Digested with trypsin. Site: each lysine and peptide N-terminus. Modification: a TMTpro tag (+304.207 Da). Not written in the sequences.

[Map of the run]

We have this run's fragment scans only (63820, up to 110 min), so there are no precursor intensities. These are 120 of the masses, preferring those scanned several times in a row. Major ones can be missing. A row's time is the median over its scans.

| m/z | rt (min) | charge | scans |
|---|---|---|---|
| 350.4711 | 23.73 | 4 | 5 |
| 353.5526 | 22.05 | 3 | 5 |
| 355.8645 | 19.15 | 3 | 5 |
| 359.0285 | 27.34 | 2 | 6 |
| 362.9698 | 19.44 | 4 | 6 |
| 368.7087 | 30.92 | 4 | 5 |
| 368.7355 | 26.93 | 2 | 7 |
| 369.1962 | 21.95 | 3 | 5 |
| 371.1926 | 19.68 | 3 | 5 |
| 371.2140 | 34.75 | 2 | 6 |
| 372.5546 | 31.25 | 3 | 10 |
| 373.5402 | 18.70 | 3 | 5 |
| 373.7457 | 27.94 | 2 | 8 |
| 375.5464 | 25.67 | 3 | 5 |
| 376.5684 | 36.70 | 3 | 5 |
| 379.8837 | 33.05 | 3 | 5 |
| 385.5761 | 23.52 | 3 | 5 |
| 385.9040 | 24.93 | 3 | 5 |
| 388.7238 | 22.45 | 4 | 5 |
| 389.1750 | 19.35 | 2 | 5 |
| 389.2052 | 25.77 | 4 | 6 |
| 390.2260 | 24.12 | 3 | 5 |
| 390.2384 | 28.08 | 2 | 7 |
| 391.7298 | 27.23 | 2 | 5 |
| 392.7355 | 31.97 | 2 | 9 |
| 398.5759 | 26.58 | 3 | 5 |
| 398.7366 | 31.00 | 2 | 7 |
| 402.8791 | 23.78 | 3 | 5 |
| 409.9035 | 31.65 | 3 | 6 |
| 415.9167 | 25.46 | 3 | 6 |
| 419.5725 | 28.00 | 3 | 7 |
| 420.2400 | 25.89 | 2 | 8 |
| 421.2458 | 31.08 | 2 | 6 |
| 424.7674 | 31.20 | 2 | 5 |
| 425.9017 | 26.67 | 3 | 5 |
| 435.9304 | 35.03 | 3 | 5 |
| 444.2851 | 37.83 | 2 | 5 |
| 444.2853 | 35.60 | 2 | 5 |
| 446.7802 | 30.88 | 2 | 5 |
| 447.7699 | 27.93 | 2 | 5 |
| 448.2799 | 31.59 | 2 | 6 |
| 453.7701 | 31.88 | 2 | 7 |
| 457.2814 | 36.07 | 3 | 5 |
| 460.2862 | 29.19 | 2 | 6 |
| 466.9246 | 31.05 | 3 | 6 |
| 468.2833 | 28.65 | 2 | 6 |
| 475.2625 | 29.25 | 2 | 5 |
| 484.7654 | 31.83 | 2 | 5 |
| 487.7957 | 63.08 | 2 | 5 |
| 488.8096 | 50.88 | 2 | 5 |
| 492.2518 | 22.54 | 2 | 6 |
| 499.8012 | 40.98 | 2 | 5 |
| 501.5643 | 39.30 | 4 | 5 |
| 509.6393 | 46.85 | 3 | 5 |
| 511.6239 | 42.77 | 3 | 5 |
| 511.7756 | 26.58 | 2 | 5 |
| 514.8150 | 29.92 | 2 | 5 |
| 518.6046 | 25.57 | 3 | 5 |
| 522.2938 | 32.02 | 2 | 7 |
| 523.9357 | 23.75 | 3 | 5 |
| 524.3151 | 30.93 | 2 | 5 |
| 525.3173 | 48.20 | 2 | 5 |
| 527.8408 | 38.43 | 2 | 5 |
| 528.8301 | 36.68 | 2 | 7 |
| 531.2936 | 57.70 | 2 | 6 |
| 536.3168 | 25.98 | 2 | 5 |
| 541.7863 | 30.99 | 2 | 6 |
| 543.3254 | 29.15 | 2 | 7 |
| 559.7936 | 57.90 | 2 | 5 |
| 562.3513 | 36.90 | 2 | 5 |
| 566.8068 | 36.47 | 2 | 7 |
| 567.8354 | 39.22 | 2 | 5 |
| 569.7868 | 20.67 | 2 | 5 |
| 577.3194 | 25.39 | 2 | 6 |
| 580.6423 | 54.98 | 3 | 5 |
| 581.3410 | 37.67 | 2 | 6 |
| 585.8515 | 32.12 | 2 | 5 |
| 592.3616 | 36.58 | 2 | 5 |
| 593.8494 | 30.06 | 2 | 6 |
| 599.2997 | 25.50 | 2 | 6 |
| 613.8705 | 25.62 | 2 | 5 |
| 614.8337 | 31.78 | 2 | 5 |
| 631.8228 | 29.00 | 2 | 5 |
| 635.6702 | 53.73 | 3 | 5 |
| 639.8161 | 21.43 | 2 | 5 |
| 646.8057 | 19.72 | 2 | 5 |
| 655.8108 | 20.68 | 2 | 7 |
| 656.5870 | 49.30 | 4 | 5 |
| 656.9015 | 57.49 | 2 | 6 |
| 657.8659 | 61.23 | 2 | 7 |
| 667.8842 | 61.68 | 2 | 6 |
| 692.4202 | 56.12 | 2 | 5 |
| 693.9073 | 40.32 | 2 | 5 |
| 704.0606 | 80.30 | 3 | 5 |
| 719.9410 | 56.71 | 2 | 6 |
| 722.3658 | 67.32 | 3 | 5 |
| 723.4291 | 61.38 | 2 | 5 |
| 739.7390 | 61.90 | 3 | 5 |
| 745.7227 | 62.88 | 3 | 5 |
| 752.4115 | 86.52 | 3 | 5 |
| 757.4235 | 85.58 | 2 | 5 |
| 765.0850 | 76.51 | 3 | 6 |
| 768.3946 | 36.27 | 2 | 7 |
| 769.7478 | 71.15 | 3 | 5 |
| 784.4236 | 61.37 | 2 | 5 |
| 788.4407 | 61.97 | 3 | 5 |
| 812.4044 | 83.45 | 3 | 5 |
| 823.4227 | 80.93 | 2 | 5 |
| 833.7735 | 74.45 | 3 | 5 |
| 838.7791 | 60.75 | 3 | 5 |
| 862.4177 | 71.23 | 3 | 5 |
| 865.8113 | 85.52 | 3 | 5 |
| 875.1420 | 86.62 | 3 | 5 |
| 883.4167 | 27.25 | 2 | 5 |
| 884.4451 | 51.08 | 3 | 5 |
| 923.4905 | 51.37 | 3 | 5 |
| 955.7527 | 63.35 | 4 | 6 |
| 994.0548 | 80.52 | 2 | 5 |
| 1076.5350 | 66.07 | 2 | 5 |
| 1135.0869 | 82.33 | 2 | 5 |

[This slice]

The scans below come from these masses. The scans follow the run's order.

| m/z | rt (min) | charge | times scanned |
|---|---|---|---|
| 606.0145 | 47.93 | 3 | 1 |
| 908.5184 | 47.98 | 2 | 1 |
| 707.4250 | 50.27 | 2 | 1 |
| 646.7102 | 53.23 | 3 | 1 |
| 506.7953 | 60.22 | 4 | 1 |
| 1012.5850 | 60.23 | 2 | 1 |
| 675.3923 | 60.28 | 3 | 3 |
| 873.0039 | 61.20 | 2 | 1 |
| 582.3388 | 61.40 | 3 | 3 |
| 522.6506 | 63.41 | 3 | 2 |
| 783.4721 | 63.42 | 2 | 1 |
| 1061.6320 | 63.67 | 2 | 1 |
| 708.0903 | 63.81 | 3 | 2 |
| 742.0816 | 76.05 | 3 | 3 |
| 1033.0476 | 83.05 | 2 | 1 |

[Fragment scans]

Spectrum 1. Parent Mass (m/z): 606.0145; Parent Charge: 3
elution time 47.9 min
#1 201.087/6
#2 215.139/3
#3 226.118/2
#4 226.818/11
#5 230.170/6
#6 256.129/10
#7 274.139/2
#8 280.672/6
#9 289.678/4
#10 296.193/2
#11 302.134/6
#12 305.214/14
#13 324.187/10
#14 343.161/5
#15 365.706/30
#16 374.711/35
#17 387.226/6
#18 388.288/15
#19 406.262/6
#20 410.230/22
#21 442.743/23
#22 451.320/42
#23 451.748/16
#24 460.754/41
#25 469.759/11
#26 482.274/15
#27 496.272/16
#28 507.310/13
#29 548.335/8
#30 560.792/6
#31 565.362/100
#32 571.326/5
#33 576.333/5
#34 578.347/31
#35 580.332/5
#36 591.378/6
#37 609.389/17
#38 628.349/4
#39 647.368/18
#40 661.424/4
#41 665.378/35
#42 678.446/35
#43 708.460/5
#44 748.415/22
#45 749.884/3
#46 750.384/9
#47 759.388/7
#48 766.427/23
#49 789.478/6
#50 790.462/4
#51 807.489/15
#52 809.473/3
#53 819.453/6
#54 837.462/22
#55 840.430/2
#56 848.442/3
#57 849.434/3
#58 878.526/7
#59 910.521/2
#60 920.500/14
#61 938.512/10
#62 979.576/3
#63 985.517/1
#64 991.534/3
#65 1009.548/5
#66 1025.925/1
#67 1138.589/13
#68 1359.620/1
Sequence: TTASTATAEINK
Estimated confidence: 99%
Peak annotations:
* 451.320 = y1
* 565.362 = y2
* 678.446 = y3
* 807.489 = y4
* 878.526 = y5
* 979.576 = y6
* 576.333 = y8^2
* 406.262 = b1
* 507.310 = b2
* 578.347 = b3
* 665.378 = b4
* 766.427 = b5
* 837.462 = b6
* 938.512 = b7
* 1009.548 = b8
* 1138.589 = b9
* 548.335 = y2-NH3
* 661.424 = y3-NH3
* 789.478 = y4-H2O
* 790.462 = y4-NH3
* 647.368 = b4-H2O
* 748.415 = b5-H2O
* 819.453 = b6-H2O
* 920.500 = b7-H2O
* 991.534 = b8-H2O
* 809.473 = a6
* 910.521 = a7
* 201.087 = internal AE
* 256.129 = internal TAT-H2O
* 274.139 = internal TAT
* 302.134 = internal TAE
* 305.214 = intact tag

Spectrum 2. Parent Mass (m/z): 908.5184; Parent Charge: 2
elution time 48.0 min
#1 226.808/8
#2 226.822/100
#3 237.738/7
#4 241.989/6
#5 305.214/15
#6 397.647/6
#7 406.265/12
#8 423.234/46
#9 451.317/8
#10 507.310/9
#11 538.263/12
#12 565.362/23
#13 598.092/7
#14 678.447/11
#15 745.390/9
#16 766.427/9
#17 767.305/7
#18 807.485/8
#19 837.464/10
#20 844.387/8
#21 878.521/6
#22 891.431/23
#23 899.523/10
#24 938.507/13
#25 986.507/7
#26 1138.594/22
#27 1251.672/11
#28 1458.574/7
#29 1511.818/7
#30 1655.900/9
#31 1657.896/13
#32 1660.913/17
The same neutral mass as scan 1, in a different charge state and at about the same time. The peaks in common include scan 1's b6, b7, b9, y1, y2, y3, y4 and y5.
Sequence: TTASTATAEINK
Estimated confidence: 99%
Peak annotations:
* 451.317 = y1
* 565.362 = y2
* 678.447 = y3
* 807.485 = y4
* 878.521 = y5
* 406.265 = b1
* 507.310 = b2
* 766.427 = b5
* 837.464 = b6
* 938.507 = b7
* 1138.594 = b9
* 1251.672 = b10
* 899.523 = precursor-H2O^2
* 305.214 = intact tag

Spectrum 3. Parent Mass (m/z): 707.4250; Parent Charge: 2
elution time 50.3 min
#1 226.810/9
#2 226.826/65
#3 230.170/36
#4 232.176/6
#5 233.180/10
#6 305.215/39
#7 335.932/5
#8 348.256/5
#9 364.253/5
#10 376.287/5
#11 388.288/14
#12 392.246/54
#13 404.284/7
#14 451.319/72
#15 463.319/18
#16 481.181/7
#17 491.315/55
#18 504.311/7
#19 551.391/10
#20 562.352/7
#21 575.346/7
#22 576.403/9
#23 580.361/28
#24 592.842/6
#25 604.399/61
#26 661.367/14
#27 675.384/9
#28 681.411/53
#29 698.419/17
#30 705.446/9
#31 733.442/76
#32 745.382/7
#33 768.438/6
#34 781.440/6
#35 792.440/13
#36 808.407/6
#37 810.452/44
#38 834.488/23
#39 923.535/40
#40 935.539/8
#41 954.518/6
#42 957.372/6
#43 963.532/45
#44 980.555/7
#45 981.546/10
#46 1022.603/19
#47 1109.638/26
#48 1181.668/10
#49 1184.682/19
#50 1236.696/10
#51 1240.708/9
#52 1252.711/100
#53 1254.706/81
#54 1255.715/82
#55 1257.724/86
Sequence: SVIETEK
Estimated confidence: 99%
Peak annotations:
* 451.319 = y1
* 580.361 = y2
* 681.411 = y3
* 810.452 = y4
* 923.535 = y5
* 1022.603 = y6
* 392.246 = b1
* 491.315 = b2
* 604.399 = b3
* 733.442 = b4
* 834.488 = b5
* 963.532 = b6
* 562.352 = y2-H2O
* 792.440 = y4-H2O
* 364.253 = a1
* 463.319 = a2
* 576.403 = a3
* 705.446 = a4
* 935.539 = a6
* 698.419 = precursor-H2O^2
* 305.215 = intact tag

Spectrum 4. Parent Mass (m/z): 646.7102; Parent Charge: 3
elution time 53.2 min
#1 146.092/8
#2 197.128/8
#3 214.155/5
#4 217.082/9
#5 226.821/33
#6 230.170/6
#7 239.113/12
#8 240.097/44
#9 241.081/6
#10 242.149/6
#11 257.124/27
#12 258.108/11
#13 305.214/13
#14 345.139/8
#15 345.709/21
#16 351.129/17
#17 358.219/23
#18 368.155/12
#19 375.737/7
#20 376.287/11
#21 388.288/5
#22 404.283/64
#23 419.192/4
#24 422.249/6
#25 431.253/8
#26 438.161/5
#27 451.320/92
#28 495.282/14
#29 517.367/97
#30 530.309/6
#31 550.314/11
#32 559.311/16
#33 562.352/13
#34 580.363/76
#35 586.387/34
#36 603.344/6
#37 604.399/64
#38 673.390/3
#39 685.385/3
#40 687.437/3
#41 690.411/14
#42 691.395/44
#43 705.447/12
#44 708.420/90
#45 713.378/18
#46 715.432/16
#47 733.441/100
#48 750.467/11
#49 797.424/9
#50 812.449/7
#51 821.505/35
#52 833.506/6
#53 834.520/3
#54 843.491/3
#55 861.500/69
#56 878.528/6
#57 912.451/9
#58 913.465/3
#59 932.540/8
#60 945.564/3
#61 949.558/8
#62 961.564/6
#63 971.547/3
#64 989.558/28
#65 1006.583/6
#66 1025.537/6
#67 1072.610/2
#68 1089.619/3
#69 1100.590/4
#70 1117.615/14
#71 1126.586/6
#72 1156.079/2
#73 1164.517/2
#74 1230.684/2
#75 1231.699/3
Sequence: VISEQQQIQEK
Estimated confidence: 99%
Peak annotations:
* 451.320 = y1
* 580.363 = y2
* 708.420 = y3
* 821.505 = y4
* 949.558 = y5
* 603.344 = y7^2
* 404.283 = b1
* 517.367 = b2
* 604.399 = b3
* 733.441 = b4
* 861.500 = b5
* 989.558 = b6
* 1117.615 = b7
* 562.352 = y2-H2O
* 690.411 = y3-H2O
* 691.395 = y3-NH3
* 345.709 = y3-H2O^2
* 932.540 = y5-NH3
* 530.309 = y6-H2O^2
* 586.387 = b3-H2O
* 715.432 = b4-H2O
* 843.491 = b5-H2O
* 971.547 = b6-H2O
* 1100.590 = b7-NH3
* 376.287 = a1
* 705.447 = a4
* 833.506 = a5
* 961.564 = a6
* 1089.619 = a7
* 214.155 = internal QI-CO
* 217.082 = internal SE
* 240.097 = internal EQ-H2O
* 242.149 = internal QI
* 257.124 = internal QQ
* 258.108 = internal EQ
* 345.139 = internal SEQ
* 305.214 = intact tag
Apparently also in the isolation window: TSGYVTLDGHEVVTR [z=3] - b3 550.314, b4 713.378, y7 797.424, b5 812.449, y8 912.451, y9 1025.537, y10 1126.586

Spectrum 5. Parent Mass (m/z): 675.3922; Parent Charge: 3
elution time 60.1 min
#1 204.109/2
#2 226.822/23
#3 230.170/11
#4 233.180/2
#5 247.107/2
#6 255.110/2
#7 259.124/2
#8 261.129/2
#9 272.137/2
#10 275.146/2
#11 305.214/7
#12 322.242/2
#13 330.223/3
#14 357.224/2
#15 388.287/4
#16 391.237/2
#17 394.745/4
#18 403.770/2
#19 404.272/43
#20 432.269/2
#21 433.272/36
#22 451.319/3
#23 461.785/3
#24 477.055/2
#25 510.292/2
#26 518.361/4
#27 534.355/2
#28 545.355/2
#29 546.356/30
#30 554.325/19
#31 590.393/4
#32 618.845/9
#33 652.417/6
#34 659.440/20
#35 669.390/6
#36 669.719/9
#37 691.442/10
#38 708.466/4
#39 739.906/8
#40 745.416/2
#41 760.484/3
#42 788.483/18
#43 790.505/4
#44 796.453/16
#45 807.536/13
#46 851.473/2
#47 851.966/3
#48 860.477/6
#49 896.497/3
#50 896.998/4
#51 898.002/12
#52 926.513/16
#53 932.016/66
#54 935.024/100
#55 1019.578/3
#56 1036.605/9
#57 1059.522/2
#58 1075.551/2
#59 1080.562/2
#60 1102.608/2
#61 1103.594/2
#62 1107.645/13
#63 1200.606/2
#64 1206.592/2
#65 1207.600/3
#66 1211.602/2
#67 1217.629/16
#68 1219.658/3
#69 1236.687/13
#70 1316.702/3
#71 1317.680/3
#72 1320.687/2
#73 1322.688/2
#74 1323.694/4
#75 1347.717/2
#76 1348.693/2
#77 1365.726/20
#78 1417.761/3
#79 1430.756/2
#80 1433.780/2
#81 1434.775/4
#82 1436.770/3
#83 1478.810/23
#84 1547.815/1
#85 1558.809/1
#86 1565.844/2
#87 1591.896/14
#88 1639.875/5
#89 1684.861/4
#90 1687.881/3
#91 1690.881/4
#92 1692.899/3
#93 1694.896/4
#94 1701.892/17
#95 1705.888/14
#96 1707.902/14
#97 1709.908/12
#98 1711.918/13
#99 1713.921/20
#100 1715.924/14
Sequence: QILEEANDVTKR
Estimated confidence: 99%
Peak annotations:
* 708.466 = y3
* 807.536 = y4
* 404.272 = y4^2
* 461.785 = y5^2
* 1036.605 = y6
* 1107.645 = y7
* 554.325 = y7^2
* 1236.687 = y8
* 618.845 = y8^2
* 1365.726 = y9
* 1478.810 = y10
* 739.906 = y10^2
* 1591.896 = y11
* 796.453 = y11^2
* 433.272 = b1
* 546.356 = b2
* 659.440 = b3
* 788.483 = b4
* 1102.608 = b7
* 1217.629 = b8
* 1316.702 = b9
* 590.393 = y2-NH3
* 691.442 = y3-NH3
* 790.505 = y4-NH3
* 1019.578 = y6-NH3
* 510.292 = y6-NH3^2
* 1219.658 = y8-NH3
* 1347.717 = y9-H2O
* 1348.693 = y9-NH3
* 1200.606 = b8-NH3
* 518.361 = a2
* 760.484 = a4
* 669.390 = precursor-H2O^3
* 669.719 = precursor-NH3^3
* 534.355 = internal TK
* 305.214 = intact tag

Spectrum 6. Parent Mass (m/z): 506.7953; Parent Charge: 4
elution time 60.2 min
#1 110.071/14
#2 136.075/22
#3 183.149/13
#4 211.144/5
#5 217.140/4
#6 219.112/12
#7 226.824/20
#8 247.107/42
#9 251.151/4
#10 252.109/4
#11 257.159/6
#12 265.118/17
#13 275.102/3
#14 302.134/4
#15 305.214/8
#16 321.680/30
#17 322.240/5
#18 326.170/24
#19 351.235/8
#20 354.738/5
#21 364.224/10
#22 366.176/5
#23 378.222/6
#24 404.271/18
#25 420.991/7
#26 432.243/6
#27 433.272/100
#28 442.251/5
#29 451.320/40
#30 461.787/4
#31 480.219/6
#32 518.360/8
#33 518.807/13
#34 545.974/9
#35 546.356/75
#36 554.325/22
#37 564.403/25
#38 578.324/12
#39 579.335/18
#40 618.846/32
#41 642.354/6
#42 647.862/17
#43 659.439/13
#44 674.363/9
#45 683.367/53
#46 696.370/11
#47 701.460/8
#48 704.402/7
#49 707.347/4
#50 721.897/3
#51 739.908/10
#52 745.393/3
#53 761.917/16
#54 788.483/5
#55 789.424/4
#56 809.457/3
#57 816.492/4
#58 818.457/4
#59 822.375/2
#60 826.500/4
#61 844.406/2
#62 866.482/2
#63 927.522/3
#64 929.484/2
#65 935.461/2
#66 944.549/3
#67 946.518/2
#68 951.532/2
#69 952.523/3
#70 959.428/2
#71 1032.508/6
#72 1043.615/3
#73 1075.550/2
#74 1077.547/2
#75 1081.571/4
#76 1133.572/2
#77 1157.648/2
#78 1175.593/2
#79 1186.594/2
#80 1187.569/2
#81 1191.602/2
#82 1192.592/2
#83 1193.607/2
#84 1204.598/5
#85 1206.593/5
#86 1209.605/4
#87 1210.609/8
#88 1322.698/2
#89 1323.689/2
Same neutral mass as scan 5, in a different charge state and at about the same time. Recurring here: scan 5's b2, b3, b4, y4^2, y5^2, y7^2, y8^2 and y10^2.
Sequence: QILEEANDVTKR
Estimated confidence: 99%
Peak annotations:
* 354.738 = y3^2
* 404.271 = y4^2
* 461.787 = y5^2
* 518.807 = y6^2
* 554.325 = y7^2
* 618.846 = y8^2
* 683.367 = y9^2
* 739.908 = y10^2
* 433.272 = b1
* 546.356 = b2
* 659.439 = b3
* 788.483 = b4
* 674.363 = y9-H2O^2
* 518.360 = a2
* 305.214 = intact tag

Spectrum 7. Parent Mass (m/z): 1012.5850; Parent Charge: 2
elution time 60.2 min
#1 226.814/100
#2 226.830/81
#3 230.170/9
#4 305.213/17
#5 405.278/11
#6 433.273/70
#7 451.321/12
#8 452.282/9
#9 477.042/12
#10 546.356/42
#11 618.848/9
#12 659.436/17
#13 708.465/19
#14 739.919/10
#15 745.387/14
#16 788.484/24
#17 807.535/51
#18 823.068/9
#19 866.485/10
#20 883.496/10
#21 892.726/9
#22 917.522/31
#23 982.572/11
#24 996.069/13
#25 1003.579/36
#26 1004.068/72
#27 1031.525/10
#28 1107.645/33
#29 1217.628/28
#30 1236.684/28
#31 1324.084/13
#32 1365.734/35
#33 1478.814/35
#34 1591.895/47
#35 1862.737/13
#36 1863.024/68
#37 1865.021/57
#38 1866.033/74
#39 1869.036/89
The same neutral mass as scan 5, at another charge and at about the same time. The peaks in common include scan 5's y4, y7, y8, y8^2, y9, y10, y10^2 and y11.
Sequence: QILEEANDVTKR
Estimated confidence: 99%
Peak annotations:
* 708.465 = y3
* 807.535 = y4
* 1107.645 = y7
* 1236.684 = y8
* 618.848 = y8^2
* 1365.734 = y9
* 1478.814 = y10
* 739.919 = y10^2
* 1591.895 = y11
* 433.273 = b1
* 546.356 = b2
* 659.436 = b3
* 788.484 = b4
* 917.522 = b5
* 1217.628 = b8
* 405.278 = a1
* 1003.579 = precursor-H2O^2
* 1004.068 = precursor-NH3^2
* 305.213 = intact tag

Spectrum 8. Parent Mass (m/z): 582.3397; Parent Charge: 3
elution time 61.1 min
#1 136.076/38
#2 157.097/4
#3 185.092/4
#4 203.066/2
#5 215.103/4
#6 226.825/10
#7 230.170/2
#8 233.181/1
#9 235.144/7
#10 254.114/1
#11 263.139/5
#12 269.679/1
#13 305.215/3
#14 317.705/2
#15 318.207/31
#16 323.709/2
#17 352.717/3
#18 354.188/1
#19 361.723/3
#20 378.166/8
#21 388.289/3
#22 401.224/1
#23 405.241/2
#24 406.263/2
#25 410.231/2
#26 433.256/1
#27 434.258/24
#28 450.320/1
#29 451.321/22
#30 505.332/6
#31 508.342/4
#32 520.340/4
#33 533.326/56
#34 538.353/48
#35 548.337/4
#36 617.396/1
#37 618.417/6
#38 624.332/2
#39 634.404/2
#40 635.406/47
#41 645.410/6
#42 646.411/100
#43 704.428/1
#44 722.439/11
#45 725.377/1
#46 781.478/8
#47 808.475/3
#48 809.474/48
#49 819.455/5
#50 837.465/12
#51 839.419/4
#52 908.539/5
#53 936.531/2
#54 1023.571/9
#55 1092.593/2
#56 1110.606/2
Sequence: EVIYVDSPSK
Estimated confidence: 99%
Peak annotations:
* 451.321 = y1
* 538.353 = y2
* 269.679 = y2^2
* 635.406 = y3
* 318.207 = y3^2
* 722.439 = y4
* 361.723 = y4^2
* 837.465 = y5
* 936.531 = y6
* 434.258 = b1
* 533.326 = b2
* 646.411 = b3
* 809.474 = b4
* 908.539 = b5
* 1023.571 = b6
* 1110.606 = b7
* 520.340 = y2-H2O
* 617.396 = y3-H2O
* 704.428 = y4-H2O
* 352.717 = y4-H2O^2
* 819.455 = y5-H2O
* 410.231 = y5-H2O^2
* 1092.593 = b7-H2O
* 406.263 = a1
* 505.332 = a2
* 618.417 = a3
* 781.478 = a4
* 157.097 = internal SP-CO
* 185.092 = internal SP
* 203.066 = internal DS
* 215.103 = internal VD
* 235.144 = internal YV-CO
* 263.139 = internal YV
* 378.166 = internal YVD
* 136.076 = imm Y
* 305.215 = intact tag

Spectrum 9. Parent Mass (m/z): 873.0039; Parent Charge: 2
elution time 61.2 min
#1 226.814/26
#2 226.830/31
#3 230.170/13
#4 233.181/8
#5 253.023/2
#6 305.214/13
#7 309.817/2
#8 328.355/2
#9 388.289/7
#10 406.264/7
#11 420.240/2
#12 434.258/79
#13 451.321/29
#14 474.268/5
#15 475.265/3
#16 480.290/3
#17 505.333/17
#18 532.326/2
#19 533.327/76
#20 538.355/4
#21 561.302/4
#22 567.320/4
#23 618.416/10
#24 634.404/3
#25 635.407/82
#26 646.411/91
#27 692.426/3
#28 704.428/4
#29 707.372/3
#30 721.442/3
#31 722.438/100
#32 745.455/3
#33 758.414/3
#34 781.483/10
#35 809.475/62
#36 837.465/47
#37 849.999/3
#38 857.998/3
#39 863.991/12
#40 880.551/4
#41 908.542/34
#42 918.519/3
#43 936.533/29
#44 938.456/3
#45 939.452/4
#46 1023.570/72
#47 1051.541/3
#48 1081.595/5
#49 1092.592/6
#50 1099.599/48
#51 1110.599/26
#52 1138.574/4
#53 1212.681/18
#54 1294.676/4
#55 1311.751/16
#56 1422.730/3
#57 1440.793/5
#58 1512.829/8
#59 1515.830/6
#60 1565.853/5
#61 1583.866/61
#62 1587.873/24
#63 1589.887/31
The same neutral mass as scan 8, in a different charge state and at about the same time. The peaks in common include scan 8's b6, b7, y1, y2, y3, y4, y5 and y6.
Sequence: EVIYVDSPSK
Estimated confidence: 99%
Peak annotations:
* 451.321 = y1
* 538.355 = y2
* 635.407 = y3
* 722.438 = y4
* 837.465 = y5
* 936.533 = y6
* 1099.599 = y7
* 1212.681 = y8
* 1311.751 = y9
* 434.258 = b1
* 533.327 = b2
* 646.411 = b3
* 809.475 = b4
* 908.542 = b5
* 1023.570 = b6
* 1110.599 = b7
* 1294.676 = b9
* 704.428 = y4-H2O
* 918.519 = y6-H2O
* 1081.595 = y7-H2O
* 1092.592 = b7-H2O
* 406.264 = a1
* 505.333 = a2
* 618.416 = a3
* 781.483 = a4
* 880.551 = a5
* 863.991 = precursor-H2O^2
* 305.214 = intact tag

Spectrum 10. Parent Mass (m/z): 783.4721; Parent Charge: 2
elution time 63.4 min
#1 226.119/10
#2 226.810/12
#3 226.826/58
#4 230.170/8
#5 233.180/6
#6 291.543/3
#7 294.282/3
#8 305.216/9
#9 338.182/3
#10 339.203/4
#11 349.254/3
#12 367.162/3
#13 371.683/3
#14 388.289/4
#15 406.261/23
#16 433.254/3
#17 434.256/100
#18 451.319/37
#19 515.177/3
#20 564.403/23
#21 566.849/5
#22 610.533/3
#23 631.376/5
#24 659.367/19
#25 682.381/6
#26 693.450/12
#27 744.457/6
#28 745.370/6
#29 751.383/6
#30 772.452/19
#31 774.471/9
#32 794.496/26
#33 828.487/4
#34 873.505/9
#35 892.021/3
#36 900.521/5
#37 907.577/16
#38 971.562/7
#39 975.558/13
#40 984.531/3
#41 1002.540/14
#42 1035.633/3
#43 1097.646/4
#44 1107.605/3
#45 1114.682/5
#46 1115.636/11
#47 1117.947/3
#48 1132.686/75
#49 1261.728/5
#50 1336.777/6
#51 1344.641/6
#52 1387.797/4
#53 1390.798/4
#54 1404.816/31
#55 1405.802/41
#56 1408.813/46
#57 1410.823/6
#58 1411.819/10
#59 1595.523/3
Sequence: EPQLTELK
Estimated confidence: 99%
Peak annotations:
* 451.319 = y1
* 564.403 = y2
* 693.450 = y3
* 794.496 = y4
* 907.577 = y5
* 1035.633 = y6
* 1132.686 = y7
* 566.849 = y7^2
* 434.256 = b1
* 659.367 = b3
* 772.452 = b4
* 873.505 = b5
* 1002.540 = b6
* 1115.636 = b7
* 1114.682 = y7-H2O
* 984.531 = b6-H2O
* 406.261 = a1
* 631.376 = a3
* 744.457 = a4
* 774.471 = precursor-H2O^2
* 226.119 = internal PQ
* 339.203 = internal PQL
* 682.381 = internal PQLTEL
* 305.216 = intact tag

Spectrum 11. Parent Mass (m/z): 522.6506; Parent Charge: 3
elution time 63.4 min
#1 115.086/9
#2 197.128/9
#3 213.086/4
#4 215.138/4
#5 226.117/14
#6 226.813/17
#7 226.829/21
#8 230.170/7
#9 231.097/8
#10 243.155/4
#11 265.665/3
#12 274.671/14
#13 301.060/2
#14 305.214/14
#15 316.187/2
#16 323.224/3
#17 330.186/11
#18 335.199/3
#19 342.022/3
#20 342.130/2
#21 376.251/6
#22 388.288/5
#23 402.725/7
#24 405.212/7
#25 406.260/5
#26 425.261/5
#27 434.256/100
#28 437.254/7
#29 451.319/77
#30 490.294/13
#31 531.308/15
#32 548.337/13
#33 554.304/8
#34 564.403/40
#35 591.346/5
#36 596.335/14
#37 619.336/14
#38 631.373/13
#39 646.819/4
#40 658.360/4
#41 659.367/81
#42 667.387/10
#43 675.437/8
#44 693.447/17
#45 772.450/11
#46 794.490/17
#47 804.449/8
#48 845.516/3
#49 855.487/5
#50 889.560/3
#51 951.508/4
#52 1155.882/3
Same neutral mass as scan 10, at another charge and at about the same time. Recurring here: that scan's b1, b3, b4, y1, y2, y3 and y4.
Sequence: EPQLTELK
Estimated confidence: 99%
Peak annotations:
* 451.319 = y1
* 564.403 = y2
* 693.447 = y3
* 794.490 = y4
* 434.256 = b1
* 531.308 = b2
* 659.367 = b3
* 772.450 = b4
* 675.437 = y3-H2O
* 889.560 = y5-H2O
* 855.487 = b5-H2O
* 406.260 = a1
* 631.373 = a3
* 197.128 = internal LT-H2O
* 213.086 = internal TE-H2O
* 215.138 = internal LT
* 226.117 = internal PQ
* 231.097 = internal TE
* 305.214 = intact tag
Apparently also in the isolation window: ANELM(ox)EEFHIEHLR [z=4] - y3 425.261, b2 490.294, y4 554.304, b3 619.336, y5 667.387, y6 804.449, y7 951.508

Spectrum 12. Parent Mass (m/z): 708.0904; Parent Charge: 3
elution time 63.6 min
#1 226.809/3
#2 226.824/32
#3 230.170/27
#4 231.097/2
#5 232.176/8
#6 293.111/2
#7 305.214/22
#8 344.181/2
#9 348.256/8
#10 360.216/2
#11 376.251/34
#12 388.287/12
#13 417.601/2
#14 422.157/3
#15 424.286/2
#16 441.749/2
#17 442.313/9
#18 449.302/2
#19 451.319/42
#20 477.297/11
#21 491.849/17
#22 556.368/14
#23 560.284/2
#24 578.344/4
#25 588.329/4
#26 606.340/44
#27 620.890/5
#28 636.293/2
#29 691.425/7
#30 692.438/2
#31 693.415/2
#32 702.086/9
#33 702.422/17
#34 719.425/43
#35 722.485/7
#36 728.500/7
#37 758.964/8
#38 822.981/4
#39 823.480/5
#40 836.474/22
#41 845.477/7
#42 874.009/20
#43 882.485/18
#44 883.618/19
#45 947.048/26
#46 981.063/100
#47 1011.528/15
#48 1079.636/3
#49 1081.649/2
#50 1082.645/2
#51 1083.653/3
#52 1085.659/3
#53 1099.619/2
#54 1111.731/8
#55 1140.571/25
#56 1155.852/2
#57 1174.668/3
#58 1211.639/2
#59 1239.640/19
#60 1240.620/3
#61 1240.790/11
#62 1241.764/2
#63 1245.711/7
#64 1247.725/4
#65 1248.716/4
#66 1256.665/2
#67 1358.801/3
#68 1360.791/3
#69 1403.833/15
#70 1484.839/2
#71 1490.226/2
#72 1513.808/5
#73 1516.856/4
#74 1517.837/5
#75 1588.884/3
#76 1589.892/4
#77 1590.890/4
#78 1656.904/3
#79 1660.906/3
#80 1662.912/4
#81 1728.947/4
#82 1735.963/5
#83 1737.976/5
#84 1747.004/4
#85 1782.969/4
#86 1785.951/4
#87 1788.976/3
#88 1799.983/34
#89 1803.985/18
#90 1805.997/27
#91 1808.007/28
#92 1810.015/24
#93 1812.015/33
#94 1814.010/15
Sequence: ATEIYEEVKK
Estimated confidence: 99%
Peak annotations:
* 451.319 = y1
* 883.618 = y2
* 442.313 = y2^2
* 491.849 = y3^2
* 1111.731 = y4
* 556.368 = y4^2
* 620.890 = y5^2
* 1403.833 = y6
* 702.422 = y6^2
* 758.964 = y7^2
* 823.480 = y8^2
* 1747.004 = y9
* 874.009 = y9^2
* 376.251 = b1
* 477.297 = b2
* 606.340 = b3
* 719.425 = b4
* 882.485 = b5
* 1011.528 = b6
* 1140.571 = b7
* 1239.640 = b8
* 836.474 = b9^2
* 693.415 = y6-H2O^2
* 588.329 = b3-H2O
* 348.256 = a1
* 449.302 = a2
* 578.344 = a3
* 691.425 = a4
* 1211.639 = a8
* 702.086 = precursor-H2O^3
* 231.097 = internal TE
* 293.111 = internal YE
* 344.181 = internal TEI
* 422.157 = internal YEE
* 305.214 = intact tag

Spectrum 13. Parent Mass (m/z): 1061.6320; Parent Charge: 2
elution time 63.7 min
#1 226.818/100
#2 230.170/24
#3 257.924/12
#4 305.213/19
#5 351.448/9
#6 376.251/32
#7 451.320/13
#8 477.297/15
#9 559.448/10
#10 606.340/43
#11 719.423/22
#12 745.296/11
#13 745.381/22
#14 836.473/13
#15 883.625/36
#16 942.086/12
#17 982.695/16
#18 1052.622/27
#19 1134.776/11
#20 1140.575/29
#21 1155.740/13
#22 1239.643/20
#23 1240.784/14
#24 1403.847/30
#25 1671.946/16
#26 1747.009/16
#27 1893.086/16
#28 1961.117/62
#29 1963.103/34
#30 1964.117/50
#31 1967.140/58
Same neutral mass as scan 12, at another charge and at about the same time. Shared peaks include scan 12's b4, b7, b8, b9^2, y1, y2, y6 and y9.
Sequence: ATEIYEEVKK
Estimated confidence: 99%
Peak annotations:
* 451.320 = y1
* 883.625 = y2
* 982.695 = y3
* 1240.784 = y5
* 1403.847 = y6
* 1747.009 = y9
* 376.251 = b1
* 477.297 = b2
* 606.340 = b3
* 719.423 = b4
* 1140.575 = b7
* 1239.643 = b8
* 1671.946 = b9
* 836.473 = b9^2
* 1052.622 = precursor-H2O^2
* 305.213 = intact tag

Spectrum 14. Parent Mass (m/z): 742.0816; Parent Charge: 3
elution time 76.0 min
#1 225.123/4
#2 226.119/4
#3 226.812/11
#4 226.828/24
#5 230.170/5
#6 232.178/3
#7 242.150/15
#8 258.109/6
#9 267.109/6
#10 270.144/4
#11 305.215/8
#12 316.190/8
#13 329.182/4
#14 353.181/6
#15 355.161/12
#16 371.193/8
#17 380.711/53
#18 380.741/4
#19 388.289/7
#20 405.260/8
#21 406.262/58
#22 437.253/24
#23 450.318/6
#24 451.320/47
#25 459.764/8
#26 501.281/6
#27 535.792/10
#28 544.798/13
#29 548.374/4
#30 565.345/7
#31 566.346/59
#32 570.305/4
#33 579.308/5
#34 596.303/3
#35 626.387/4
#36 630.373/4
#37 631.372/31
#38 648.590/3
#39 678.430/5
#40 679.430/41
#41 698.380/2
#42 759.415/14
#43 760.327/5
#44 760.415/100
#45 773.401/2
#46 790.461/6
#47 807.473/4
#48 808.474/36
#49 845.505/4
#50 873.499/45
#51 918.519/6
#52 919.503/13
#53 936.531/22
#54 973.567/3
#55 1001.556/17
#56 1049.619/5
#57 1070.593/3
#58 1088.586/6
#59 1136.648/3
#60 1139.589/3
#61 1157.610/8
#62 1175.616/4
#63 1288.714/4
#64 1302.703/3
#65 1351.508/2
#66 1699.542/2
Sequence: TPQELQSSLQELDK
Estimated confidence: 99%
Peak annotations:
* 451.320 = y1
* 566.346 = y2
* 679.430 = y3
* 808.474 = y4
* 936.531 = y5
* 1049.619 = y6
* 1136.648 = y7
* 406.262 = b1
* 631.372 = b3
* 760.415 = b4
* 873.499 = b5
* 1001.556 = b6
* 1088.586 = b7
* 1175.616 = b8
* 1288.714 = b9
* 790.461 = y4-H2O
* 918.519 = y5-H2O
* 919.503 = y5-NH3
* 459.764 = y5-H2O^2
* 1157.610 = b8-H2O
* 845.505 = a5
* 973.567 = a6
* 226.119 = internal PQ
* 242.150 = internal LQ
* 258.109 = internal QE
* 329.182 = internal LQS
* 353.181 = internal QEL-H2O
* 355.161 = internal PQE
* 371.193 = internal QEL
* 596.303 = internal PQELQ
* 305.215 = intact tag

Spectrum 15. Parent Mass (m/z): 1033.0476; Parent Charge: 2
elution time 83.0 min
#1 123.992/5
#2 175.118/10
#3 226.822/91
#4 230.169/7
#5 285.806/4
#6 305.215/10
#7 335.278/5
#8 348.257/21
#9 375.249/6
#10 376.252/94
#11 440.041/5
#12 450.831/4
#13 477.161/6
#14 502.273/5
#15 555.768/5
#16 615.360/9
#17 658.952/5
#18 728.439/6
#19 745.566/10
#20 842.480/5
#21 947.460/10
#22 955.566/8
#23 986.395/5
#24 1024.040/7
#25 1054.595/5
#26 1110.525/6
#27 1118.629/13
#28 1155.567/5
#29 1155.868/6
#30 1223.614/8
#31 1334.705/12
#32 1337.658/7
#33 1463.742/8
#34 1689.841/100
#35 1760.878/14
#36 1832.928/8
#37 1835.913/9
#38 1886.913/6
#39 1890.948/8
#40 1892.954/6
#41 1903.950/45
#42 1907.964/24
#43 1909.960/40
Sequence: APEESEYLNLIANAAR
Estimated confidence: 99%
Peak annotations:
* 175.118 = y1
* 502.273 = y5
* 615.360 = y6
* 728.439 = y7
* 842.480 = y8
* 955.566 = y9
* 1118.629 = y10
* 1334.705 = y12
* 1463.742 = y13
* 1689.841 = y15
* 376.252 = b1
* 947.460 = b6
* 1110.525 = b7
* 1223.614 = b8
* 1337.658 = b9
* 348.257 = a1
* 1024.040 = precursor-H2O^2
* 305.215 = intact tag

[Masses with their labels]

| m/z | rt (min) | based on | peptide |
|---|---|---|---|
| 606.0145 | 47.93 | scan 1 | TTASTATAEINK |
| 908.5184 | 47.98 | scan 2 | TTASTATAEINK |
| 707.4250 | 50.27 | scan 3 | SVIETEK |
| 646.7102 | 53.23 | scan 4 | VISEQQQIQEK |
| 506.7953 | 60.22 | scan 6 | QILEEANDVTKR |
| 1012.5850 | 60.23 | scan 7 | QILEEANDVTKR |
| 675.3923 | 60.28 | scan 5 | QILEEANDVTKR |
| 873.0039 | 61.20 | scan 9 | EVIYVDSPSK |
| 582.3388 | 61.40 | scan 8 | EVIYVDSPSK |
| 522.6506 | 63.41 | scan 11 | EPQLTELK |
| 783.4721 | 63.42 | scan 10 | EPQLTELK |
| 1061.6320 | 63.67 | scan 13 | ATEIYEEVKK |
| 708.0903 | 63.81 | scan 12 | ATEIYEEVKK |
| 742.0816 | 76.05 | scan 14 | TPQELQSSLQELDK |
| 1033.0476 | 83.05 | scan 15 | APEESEYLNLIANAAR |